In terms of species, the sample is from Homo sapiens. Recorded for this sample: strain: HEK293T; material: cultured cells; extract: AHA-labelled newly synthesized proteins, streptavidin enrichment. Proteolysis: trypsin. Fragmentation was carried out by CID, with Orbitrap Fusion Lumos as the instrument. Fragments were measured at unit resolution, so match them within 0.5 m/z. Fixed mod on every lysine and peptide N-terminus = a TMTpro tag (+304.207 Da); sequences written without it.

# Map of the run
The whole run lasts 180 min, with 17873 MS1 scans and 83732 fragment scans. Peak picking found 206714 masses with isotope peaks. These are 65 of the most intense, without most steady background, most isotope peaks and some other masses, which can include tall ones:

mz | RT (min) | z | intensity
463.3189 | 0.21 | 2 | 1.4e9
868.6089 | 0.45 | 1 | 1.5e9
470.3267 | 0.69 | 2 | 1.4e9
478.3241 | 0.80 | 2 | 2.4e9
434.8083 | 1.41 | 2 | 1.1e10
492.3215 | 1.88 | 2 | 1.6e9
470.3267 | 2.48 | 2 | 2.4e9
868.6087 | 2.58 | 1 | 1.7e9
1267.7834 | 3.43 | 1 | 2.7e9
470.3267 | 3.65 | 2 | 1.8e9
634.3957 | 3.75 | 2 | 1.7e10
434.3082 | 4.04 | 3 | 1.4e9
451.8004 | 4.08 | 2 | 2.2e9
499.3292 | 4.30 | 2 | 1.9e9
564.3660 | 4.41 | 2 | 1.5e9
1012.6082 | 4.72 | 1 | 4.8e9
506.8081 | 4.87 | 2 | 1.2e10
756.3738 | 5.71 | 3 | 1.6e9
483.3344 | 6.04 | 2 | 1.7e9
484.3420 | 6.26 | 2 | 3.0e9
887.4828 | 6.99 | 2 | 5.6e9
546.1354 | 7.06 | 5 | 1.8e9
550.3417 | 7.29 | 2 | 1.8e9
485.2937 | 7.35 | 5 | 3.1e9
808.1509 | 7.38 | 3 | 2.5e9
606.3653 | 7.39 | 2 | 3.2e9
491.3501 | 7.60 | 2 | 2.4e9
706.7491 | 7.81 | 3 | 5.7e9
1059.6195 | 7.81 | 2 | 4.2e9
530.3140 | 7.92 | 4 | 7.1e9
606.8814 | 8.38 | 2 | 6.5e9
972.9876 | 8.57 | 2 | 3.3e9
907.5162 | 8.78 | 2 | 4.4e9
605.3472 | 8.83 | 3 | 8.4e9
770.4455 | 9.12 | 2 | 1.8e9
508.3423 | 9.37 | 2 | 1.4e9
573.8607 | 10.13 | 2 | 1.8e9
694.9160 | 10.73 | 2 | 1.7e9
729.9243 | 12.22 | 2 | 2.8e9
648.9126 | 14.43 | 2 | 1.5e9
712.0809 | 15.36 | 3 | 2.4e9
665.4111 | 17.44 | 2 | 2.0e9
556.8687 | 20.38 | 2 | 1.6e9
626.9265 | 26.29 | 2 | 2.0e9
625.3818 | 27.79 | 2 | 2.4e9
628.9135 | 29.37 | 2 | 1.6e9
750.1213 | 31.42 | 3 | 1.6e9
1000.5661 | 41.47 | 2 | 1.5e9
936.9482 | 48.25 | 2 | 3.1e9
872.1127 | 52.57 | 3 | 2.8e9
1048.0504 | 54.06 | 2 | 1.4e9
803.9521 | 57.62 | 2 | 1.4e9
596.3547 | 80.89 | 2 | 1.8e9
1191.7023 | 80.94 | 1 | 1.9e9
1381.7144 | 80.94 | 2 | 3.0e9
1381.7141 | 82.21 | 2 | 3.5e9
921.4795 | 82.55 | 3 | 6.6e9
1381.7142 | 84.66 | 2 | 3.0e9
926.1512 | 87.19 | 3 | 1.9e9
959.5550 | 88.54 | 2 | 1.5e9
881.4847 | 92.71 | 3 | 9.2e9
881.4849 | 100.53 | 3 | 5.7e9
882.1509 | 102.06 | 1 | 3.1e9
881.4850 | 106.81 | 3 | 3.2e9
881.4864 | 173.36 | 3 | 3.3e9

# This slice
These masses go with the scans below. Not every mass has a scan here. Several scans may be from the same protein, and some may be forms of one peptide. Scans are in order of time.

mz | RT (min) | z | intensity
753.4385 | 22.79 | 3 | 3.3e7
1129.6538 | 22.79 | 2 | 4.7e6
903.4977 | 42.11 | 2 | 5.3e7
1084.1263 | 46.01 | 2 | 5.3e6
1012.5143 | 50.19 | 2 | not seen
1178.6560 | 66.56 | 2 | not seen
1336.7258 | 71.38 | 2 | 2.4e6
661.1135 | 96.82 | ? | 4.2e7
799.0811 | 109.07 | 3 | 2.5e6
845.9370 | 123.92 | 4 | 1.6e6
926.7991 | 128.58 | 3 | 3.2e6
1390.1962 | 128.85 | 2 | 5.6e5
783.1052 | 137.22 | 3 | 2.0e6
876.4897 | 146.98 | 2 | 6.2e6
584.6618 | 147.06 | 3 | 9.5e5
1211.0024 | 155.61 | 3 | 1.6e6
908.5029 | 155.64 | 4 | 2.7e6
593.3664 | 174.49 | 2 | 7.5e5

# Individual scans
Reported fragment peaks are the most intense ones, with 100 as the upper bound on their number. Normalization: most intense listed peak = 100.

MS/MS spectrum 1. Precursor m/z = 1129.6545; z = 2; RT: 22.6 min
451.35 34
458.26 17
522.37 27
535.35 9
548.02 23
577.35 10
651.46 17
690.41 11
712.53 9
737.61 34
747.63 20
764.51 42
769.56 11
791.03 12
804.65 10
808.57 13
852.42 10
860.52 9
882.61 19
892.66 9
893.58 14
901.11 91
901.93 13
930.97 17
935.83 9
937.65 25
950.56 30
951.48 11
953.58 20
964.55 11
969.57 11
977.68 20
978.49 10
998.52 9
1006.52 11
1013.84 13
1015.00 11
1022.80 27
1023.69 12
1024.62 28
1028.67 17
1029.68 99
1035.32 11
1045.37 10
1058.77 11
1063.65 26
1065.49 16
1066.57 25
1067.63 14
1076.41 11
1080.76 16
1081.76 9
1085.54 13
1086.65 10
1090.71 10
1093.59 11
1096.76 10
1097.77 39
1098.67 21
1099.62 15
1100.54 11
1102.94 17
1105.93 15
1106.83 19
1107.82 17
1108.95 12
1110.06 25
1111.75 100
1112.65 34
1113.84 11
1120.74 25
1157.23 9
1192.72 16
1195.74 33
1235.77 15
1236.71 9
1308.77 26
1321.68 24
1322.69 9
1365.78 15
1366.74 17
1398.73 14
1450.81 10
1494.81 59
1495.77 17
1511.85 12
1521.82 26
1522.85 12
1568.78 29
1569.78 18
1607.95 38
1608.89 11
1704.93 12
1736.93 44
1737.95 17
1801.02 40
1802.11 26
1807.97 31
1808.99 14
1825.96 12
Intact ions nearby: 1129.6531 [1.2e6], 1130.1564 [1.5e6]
Candidates:
1. KAEEELGELEAK - 99%
Marked peaks:
451.35 y1+
522.37 y2+
651.46 y3+
737.61 b1+
764.51 y4+
808.57 b2+
893.58 y5+
937.65 b3+
950.56 y6+
951.48 y6+ isotope
1063.65 y7+
1066.57 b4+
1067.63 b4+ isotope
1120.74 precursor-H2O++
1192.72 y8+
1195.74 b5+
1308.77 b6+
1321.68 y9+
1322.69 y9+ isotope
1365.78 b7+
1450.81 y10+
1494.81 b8+
1495.77 b8+ isotope
1521.82 y11+
1522.85 y11+ isotope
1607.95 b9+
1608.89 b9+ isotope
1736.93 b10+
1737.95 b10+ isotope
1807.97 b11+
1808.99 b11+ isotope

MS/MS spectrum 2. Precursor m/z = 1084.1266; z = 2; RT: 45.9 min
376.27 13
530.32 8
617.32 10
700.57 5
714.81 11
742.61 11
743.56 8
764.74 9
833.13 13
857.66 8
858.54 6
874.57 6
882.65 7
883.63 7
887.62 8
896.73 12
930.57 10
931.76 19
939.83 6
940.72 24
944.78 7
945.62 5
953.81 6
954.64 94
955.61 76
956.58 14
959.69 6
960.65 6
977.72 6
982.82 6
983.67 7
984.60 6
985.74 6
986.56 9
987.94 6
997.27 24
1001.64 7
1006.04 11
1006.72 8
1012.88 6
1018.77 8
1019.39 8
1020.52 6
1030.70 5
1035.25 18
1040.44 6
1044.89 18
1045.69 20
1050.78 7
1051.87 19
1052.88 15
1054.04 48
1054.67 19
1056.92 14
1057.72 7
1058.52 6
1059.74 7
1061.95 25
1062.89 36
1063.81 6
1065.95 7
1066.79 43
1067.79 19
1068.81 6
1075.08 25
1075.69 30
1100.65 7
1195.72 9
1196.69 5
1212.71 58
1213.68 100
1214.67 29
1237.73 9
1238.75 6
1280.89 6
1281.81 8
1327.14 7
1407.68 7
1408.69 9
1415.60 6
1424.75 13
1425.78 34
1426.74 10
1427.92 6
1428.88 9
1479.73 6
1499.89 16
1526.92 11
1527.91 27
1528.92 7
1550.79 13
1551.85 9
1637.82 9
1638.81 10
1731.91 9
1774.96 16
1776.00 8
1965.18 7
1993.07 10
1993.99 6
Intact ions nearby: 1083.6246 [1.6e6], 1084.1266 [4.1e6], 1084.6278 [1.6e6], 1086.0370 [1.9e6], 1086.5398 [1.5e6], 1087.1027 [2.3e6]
Candidates:
1. APIRPDIVN[Deamidated]FVHTNLR - 75%
2. APIRPDIVNFVHTN[Deamidated]LR - 15%
Marked peaks for the leading candidate:
376.27 b1+
742.61 b4+
764.74 b11++
833.13 b12++
887.62 y15-H2O++
896.73 y15++
940.72 b14++
954.64 b6+
983.67 y8-H2O+
997.27 b15++
1001.64 y8+
1050.78 b7-NH3+
1075.08 precursor-H2O++
1100.65 y9+
1195.72 y10-H2O+
1213.68 y10+
1214.67 y10+ isotope
1281.81 b9+
1407.68 y12-H2O+
1408.69 y12-NH3+
1425.78 y12+
1426.74 y12+ isotope
1428.88 b10+
1499.89 a11+
1527.91 b11+
1528.92 b11+ isotope
1774.96 y15-NH3+
1776.00 y15-NH3+ isotope
1965.18 a15+
1993.07 b15+
1993.99 b15+ isotope

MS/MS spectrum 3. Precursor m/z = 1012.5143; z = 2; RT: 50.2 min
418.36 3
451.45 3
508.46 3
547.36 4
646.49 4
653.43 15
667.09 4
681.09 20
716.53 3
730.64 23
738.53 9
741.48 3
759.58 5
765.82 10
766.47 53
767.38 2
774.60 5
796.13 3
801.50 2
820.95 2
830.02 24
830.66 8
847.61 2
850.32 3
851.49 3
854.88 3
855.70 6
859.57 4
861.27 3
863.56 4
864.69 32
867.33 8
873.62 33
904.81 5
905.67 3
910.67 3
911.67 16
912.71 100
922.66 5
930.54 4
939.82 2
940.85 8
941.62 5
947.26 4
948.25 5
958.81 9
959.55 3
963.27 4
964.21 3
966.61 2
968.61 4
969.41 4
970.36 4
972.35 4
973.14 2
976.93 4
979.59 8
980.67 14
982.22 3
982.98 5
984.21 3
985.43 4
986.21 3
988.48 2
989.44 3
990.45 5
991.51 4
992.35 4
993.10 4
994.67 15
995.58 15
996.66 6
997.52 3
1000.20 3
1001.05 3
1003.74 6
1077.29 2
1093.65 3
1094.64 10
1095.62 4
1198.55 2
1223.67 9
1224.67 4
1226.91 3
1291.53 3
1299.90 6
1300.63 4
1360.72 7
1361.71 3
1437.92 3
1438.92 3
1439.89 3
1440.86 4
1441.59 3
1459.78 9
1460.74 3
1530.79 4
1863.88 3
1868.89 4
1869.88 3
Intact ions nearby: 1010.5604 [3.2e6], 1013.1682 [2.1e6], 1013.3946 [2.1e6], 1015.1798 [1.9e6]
Candidates:
1. IEVLYGDEHVAQSPY - 99%
Marked peaks:
418.36 b1+
547.36 b2+
646.49 b3+
681.09 b9++ or y12-H2O++
730.64 b10++ or y13-H2O++
741.48 b4-H2O+
759.58 b4+
765.82 b11++
801.50 y7+
830.02 b12++
864.69 b13-H2O++
873.62 b13++
922.66 b5+
930.54 y8+
979.59 b6+
1094.64 b7+
1095.62 b7+ isotope
1223.67 b8+
1224.67 b8+ isotope
1459.78 b10+
1530.79 b11+

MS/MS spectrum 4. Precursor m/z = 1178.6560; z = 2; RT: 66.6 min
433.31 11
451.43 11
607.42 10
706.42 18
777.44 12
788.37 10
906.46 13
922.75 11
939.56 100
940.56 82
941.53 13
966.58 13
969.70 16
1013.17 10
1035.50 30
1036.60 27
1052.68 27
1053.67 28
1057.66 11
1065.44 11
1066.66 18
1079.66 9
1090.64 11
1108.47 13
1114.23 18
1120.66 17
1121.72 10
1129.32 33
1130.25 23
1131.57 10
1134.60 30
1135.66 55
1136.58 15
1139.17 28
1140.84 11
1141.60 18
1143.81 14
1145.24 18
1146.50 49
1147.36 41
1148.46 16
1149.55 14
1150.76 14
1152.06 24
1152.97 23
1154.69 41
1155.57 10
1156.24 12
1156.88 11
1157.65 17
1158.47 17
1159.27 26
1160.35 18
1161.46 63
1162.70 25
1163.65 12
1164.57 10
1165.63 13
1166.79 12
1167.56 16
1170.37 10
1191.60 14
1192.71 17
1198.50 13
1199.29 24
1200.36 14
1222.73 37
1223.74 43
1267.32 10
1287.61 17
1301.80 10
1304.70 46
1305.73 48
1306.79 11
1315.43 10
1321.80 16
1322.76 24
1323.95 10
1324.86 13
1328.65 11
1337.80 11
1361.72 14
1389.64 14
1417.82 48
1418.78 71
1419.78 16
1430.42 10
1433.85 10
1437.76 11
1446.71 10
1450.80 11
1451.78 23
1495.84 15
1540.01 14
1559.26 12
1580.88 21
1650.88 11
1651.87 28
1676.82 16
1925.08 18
Candidates:
1. QSSVAEEVGLLPQQIQAVR - 99%
Marked peaks:
433.31 b1+
607.42 b3+
706.42 b4+
777.44 b5+
906.46 b6+
939.56 y8+
1035.50 b7+
1052.68 y9+
1134.60 b8+
1165.63 y10+
1191.60 b9+
1222.73 y11+
1287.61 b10-NH3+
1304.70 b10+
1305.73 b10+ isotope
1321.80 y12+
1417.82 b11+
1433.85 y13-NH3+
1450.80 y13+
1650.88 y15+

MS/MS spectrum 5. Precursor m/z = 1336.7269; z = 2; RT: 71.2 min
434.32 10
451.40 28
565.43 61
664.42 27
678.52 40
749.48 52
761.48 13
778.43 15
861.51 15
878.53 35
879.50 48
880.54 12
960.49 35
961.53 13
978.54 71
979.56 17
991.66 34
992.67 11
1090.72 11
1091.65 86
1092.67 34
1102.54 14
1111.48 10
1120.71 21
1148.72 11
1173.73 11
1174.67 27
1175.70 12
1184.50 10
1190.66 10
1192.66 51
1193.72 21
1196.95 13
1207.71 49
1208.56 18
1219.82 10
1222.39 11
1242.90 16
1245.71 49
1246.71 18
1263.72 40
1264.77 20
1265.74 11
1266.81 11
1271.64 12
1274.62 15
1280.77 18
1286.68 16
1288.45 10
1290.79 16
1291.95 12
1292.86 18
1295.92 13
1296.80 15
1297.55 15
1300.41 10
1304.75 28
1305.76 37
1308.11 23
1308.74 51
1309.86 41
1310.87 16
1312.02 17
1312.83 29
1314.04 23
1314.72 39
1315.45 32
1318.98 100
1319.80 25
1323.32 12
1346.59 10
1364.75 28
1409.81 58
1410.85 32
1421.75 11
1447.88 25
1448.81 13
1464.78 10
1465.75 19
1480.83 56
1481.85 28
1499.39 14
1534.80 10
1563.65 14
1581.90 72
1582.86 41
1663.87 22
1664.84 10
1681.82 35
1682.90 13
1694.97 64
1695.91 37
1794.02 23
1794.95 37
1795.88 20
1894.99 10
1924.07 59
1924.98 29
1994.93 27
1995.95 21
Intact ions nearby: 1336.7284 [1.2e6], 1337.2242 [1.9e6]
Candidates:
1. ETEGGTVLTATTSELEAINK - 99%
Marked peaks:
434.32 b1+
451.40 y1+
565.43 y2+
664.42 b3+
678.52 y3+
749.48 y4+
778.43 b5+
861.51 y5-NH3+ or b6-H2O+
878.53 y5+
879.50 b6+
880.54 b6+ isotope
960.49 b7-H2O+
961.53 b7-H2O+ isotope
978.54 b7+
979.56 b7+ isotope
991.66 y6+
992.67 y6+ isotope
1091.65 b8+
1092.67 b8+ isotope
1120.71 y7+
1174.67 b9-H2O+
1175.70 b9-H2O+ isotope
1190.66 y8-NH3+
1192.66 b9+
1193.72 b9+ isotope
1207.71 y8+
1208.56 y8+ isotope
1245.71 b10-H2O+
1246.71 b10-H2O+ isotope
1263.72 b10+
1264.77 b10+ isotope
1290.79 y9-H2O+
1291.95 y9-H2O+ isotope
1308.74 y9+
1309.86 y9+ isotope
1364.75 b11+
1409.81 y10+
1410.85 y10+ isotope
1447.88 b12-H2O+
1448.81 b12-H2O+ isotope
1465.75 b12+
1480.83 y11+
1481.85 y11+ isotope
1534.80 b13-H2O+
1581.90 y12+
1582.86 y12+ isotope
1663.87 b14-H2O+
1664.84 b14-H2O+ isotope
1681.82 b14+
1682.90 b14+ isotope
1694.97 y13+
1695.91 y13+ isotope
1794.02 y14+
1794.95 b15+
1795.88 b15+ isotope
1894.99 y15+
1924.07 b16+
1924.98 b16+ isotope
1994.93 b17+
1995.95 b17+ isotope

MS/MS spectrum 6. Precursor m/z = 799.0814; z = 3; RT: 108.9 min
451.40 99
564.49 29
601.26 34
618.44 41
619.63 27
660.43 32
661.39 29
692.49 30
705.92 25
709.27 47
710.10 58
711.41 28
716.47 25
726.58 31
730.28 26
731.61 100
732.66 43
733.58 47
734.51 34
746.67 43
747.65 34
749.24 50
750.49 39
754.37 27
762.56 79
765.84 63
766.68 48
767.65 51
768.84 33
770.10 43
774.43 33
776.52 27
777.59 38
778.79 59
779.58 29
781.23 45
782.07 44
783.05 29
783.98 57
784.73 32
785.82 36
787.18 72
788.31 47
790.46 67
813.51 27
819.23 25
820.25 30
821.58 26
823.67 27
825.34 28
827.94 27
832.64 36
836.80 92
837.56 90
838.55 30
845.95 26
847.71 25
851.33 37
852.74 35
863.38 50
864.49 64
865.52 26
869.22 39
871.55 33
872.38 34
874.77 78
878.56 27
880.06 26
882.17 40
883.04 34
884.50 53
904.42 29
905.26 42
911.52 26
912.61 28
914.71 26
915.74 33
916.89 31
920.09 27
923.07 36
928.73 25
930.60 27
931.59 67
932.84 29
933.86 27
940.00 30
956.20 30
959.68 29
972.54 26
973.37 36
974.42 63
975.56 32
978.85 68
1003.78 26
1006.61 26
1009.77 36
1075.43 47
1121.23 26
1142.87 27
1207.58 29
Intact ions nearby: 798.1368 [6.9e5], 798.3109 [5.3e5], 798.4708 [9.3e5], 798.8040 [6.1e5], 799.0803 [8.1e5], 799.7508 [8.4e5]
Candidates:
1. DVVLPTYDITHSMLEAMR - 99%
Marked peaks:
618.44 b3+
711.41 b10++
731.61 b4+
732.66 b4+ isotope
750.49 y6+
823.67 b12++
911.52 b6-H2O+
974.42 y8+
975.56 y8+ isotope
1075.43 y9+
1207.58 b8+

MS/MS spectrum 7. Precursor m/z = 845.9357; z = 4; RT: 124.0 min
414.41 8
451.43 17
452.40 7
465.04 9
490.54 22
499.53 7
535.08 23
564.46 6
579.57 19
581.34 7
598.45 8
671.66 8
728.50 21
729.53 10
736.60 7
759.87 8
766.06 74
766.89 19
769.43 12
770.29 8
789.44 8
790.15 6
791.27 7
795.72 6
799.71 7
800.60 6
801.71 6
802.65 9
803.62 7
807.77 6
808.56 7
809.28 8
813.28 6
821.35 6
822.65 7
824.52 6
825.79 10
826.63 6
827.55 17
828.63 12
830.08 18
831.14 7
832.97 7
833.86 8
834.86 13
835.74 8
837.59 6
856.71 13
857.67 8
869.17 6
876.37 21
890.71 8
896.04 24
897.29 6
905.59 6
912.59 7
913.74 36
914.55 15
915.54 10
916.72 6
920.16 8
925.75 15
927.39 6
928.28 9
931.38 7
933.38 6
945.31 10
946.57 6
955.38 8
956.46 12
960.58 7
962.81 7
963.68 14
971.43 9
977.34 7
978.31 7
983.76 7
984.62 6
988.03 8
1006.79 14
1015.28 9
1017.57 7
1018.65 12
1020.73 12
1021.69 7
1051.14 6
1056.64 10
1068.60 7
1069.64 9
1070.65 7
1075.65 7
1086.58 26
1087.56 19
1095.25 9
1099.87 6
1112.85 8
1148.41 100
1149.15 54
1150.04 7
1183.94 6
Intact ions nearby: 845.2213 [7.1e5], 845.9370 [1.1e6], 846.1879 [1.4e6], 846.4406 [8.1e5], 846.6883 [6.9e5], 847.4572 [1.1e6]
Candidates:
1. EFFVTSAPWSVIDQQAIHPELNGATYR - 99%
Marked peaks:
579.57 y10++
581.34 b2+
728.50 b3+
729.53 b3+ isotope
766.06 y20+++
827.55 b4+
913.74 y16++
956.46 b14++
1006.79 y18++
1020.73 b15++ or y9+
1086.58 b7+
1087.56 b7+ isotope
1148.41 y20++

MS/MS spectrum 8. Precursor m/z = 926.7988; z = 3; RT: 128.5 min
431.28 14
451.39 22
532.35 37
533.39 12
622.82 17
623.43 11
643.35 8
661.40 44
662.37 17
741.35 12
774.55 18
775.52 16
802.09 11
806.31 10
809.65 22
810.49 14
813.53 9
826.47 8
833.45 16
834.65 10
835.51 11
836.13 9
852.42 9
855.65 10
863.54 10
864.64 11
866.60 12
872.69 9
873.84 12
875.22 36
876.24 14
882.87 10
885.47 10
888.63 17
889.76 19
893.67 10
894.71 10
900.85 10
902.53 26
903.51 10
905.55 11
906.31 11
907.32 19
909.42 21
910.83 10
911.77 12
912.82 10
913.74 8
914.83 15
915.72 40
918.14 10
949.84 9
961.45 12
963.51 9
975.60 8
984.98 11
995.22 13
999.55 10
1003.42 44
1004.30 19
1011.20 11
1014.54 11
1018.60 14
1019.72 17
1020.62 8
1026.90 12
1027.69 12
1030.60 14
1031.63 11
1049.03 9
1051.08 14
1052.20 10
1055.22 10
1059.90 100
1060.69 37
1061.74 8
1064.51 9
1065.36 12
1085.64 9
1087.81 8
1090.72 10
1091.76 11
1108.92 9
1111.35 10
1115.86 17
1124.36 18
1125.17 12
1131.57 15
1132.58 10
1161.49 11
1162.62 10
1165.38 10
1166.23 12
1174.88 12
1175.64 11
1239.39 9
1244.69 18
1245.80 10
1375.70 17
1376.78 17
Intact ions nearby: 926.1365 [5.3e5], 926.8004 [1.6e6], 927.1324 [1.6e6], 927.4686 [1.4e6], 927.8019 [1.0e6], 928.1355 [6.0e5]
Candidates:
1. INNEIDQLMNQMQQIETQQR - 99%
Marked peaks:
431.28 y3+
532.35 y4+ or b2+
643.35 y5-H2O+
661.40 y5+
662.37 y5+ isotope
774.55 y6+
809.65 b11++
875.22 b12++
885.47 y7-NH3+
888.63 y14++ or b5+
902.53 y7+
903.51 y7+ isotope
1003.42 b14++
1030.60 y8+
1031.63 y8+ isotope
1059.90 b15++
1124.36 b16++ or y18++
1131.57 b7+
1132.58 b7+ isotope
1174.88 b17++
1244.69 b8+
1245.80 b8+ isotope
1375.70 b9+
1376.78 b9+ isotope

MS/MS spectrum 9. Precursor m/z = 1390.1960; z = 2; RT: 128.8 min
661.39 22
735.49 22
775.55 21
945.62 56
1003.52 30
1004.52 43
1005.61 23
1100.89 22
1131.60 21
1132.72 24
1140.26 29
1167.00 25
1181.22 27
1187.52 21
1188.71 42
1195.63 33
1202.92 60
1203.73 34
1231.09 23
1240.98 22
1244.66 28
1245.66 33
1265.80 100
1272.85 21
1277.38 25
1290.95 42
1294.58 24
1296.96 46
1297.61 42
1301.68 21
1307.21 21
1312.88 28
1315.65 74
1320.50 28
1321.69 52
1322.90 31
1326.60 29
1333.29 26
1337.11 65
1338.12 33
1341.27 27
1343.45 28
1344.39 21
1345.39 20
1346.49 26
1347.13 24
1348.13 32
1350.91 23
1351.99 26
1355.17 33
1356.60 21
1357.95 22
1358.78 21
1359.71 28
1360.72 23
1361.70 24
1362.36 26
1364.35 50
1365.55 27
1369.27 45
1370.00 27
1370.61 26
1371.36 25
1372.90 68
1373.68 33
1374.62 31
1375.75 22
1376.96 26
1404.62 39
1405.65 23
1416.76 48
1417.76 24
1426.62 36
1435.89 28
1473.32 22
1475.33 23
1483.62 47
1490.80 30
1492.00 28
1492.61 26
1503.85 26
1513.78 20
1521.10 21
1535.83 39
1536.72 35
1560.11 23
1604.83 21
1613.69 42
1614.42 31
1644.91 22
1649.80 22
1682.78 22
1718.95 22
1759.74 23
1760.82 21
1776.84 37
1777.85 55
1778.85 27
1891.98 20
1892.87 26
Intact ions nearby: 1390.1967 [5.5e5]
Candidates:
1. INNEIDQLMN[Deamidated]QMQQIETQQR - 30%
2. INNEIDQLMNQMQ[Deamidated]QIETQQR - 10%
3. INNEIDQLMNQMQQ[Deamidated]IETQQR - 10%
4. INNEIDQLMNQ[Deamidated]MQQIETQQR - 5%
The site of the modification is ambiguous.
Marked peaks for the leading candidate:
661.39 y5+
775.55 b4+
1003.52 b6+
1131.60 b7+
1244.66 b8+
1404.62 y11+
1405.65 y11+ isotope
1490.80 b10+
1535.83 y12+
1536.72 y12+ isotope
1776.84 y14+
1891.98 y15+
1892.87 y15+ isotope

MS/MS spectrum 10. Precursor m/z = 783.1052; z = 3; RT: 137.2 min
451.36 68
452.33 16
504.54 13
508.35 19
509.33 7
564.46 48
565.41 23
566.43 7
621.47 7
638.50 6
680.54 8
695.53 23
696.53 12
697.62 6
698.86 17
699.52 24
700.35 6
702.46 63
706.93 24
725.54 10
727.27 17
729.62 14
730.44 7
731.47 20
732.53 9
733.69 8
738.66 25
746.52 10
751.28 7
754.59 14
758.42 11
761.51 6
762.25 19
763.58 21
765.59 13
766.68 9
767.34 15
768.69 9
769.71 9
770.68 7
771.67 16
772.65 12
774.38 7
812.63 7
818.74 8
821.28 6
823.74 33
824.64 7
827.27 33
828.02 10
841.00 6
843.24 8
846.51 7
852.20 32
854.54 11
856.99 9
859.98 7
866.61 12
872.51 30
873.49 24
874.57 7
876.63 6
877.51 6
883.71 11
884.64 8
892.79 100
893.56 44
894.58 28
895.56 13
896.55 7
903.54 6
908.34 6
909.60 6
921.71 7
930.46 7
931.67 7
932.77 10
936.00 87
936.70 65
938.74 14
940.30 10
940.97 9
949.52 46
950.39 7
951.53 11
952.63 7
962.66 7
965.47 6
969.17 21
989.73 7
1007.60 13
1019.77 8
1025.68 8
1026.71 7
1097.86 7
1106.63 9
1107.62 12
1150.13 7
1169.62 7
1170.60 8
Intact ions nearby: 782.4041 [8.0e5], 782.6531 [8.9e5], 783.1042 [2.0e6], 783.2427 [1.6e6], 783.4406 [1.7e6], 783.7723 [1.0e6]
Candidates:
1. DFASFPSINLQQMLK - 99%
Marked peaks:
451.36 y1+
452.33 y1+ isotope
564.46 y2+
565.41 y2+ isotope
695.53 y3+
696.53 y3+ isotope
698.86 b10++
738.66 y10++
823.74 y4+
824.64 y4+ isotope
827.27 b12++
872.51 b5+
892.79 b13++
951.53 y5+ or b6-H2O+
1169.62 b8+

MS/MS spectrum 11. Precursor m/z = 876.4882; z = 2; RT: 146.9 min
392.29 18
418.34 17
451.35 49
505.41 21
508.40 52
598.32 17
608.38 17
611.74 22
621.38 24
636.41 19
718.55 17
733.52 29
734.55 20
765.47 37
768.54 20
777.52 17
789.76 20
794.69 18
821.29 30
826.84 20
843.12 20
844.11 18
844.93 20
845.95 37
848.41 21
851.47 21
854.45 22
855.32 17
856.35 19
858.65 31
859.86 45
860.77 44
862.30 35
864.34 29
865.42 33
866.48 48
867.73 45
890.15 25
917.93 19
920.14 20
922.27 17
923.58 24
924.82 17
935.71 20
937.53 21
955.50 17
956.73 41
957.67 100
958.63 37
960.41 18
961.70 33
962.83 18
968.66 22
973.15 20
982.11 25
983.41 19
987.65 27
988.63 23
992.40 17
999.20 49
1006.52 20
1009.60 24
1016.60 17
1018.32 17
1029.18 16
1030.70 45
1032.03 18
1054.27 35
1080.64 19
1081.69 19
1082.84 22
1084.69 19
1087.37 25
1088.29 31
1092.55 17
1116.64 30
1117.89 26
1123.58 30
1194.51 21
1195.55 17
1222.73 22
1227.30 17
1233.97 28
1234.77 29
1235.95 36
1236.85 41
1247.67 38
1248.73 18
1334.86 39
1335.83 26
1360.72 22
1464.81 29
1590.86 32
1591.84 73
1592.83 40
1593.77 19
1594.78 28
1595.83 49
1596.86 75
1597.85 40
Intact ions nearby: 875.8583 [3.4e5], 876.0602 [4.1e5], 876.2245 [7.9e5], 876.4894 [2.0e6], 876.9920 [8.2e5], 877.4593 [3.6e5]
Candidates:
1. SIMELMNVLELR - 90%
Marked peaks:
392.29 b1+
505.41 b2+
608.38 a3+
636.41 b3+
765.47 b4+
867.73 precursor-H2O++
987.65 y8+
1009.60 b6+
1116.64 y9+
1123.58 b7+
1222.73 b8+
1247.67 y10+
1248.73 y10+ isotope
1360.72 y11+
1464.81 b10+

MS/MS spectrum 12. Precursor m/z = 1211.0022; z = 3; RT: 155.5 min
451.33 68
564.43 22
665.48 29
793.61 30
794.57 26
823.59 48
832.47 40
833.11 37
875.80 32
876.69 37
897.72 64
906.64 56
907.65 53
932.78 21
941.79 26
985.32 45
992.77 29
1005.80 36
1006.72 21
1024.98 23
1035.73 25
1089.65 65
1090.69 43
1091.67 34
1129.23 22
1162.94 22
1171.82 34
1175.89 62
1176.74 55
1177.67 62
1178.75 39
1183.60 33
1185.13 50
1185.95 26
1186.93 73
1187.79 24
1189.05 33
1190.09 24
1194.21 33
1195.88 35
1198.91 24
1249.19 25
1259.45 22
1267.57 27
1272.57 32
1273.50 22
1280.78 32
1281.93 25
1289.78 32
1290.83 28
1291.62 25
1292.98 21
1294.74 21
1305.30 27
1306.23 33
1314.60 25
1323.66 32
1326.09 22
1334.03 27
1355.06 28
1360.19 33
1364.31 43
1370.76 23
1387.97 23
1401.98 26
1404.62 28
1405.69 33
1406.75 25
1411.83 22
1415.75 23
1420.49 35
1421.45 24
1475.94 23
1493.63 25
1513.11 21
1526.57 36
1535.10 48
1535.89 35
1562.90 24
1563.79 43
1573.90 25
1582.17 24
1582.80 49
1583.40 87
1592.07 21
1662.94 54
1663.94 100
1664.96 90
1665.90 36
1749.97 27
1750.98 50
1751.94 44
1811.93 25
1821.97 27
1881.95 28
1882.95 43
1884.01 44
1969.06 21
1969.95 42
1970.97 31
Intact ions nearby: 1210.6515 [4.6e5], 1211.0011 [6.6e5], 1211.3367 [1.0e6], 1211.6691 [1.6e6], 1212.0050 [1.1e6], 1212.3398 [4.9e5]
Candidates:
1. ASGSLQQLSLDSATFASPQDFGLVLQTLK - 99%
Marked peaks:
451.33 y1+
564.43 y2+
665.48 y3+
793.61 y4+
823.59 b14-H2O++
832.47 b14++
875.80 y13++
906.64 y5+
941.79 b16++
985.32 b17++
1005.80 y6+
1006.72 y6+ isotope
1089.65 b8+
1090.69 b8+ isotope
1171.82 y19++
1175.89 y8+
1289.78 b10+
1290.83 b10+ isotope
1513.11 y25++
1562.90 b13+
1662.94 y12+
1663.94 b14+
1664.96 b14+ isotope
1749.97 y13+
1881.95 b16+
1969.06 b17+

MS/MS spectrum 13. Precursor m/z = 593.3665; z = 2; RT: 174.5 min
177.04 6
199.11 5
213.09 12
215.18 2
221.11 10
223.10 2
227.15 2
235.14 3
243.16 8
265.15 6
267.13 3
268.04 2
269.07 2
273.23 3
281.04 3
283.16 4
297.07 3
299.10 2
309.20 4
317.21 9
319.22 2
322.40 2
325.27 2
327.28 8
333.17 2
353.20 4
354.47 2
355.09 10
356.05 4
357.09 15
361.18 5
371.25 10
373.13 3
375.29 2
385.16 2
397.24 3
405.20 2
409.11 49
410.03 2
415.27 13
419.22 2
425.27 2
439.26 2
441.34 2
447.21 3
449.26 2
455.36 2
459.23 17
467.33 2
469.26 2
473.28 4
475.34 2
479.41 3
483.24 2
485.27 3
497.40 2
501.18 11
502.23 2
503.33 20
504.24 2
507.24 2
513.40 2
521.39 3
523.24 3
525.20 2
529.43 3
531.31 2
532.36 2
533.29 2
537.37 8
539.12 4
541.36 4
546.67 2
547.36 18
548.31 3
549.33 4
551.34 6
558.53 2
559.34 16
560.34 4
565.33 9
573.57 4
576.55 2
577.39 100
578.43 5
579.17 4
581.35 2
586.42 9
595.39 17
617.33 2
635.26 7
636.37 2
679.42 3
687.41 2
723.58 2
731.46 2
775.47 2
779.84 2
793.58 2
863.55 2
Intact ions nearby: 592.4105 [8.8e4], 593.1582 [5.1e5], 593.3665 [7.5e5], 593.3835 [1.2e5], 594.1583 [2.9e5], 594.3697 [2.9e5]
Candidates: none found

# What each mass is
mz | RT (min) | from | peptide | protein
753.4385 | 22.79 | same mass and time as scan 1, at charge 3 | KAEEELGELEAK | SMC3
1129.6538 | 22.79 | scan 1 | KAEEELGELEAK | SMC3
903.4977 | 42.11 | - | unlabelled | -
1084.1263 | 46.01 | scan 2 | APIRPDIVN[Deamidated]FVHTNLR (uncertain) | RPL4
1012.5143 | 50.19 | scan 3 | IEVLYGDEHVAQSPY | POGLUT3
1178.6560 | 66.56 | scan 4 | QSSVAEEVGLLPQQIQAVR | SUN2
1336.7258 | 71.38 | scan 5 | ETEGGTVLTATTSELEAINK | SMC3
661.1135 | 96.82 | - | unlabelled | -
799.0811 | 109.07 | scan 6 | DVVLPTYDITHSMLEAMR | POGLUT3
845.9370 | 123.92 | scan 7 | EFFVTSAPWSVIDQQAIHPELNGATYR | CTBP2
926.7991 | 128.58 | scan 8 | INNEIDQLMNQMQQIETQQR | SMC3
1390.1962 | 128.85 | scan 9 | INNEIDQLMN[Deamidated]QMQQIETQQR (only a guess) | SMC3, if the peptide is right
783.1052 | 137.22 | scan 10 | DFASFPSINLQQMLK | POGLUT3
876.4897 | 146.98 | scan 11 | SIMELMNVLELR | SMC3
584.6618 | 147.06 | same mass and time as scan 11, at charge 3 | SIMELMNVLELR | SMC3
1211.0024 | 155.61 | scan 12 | ASGSLQQLSLDSATFASPQDFGLVLQTLK | LRRC41
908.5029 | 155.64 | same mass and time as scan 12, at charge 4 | ASGSLQQLSLDSATFASPQDFGLVLQTLK | LRRC41
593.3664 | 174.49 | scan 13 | unlabelled | -

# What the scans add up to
- Scans 1, 5, 8 and 11: 4 peptides of Structural maintenance of chromosomes protein 3 (SMC3, Q9UQE7). These scans cover residues 684-695, 707-726, 852-871 and 1013-1024 of its 1217 residues. Scan 9 may belong here too.
- Scans 3, 6 and 10: 3 peptides of Protein O-glucosyltransferase 3 (POGLUT3, Q7Z4H8). These scans cover residues 116-130, 166-180 and 270-287 of its 507 residues.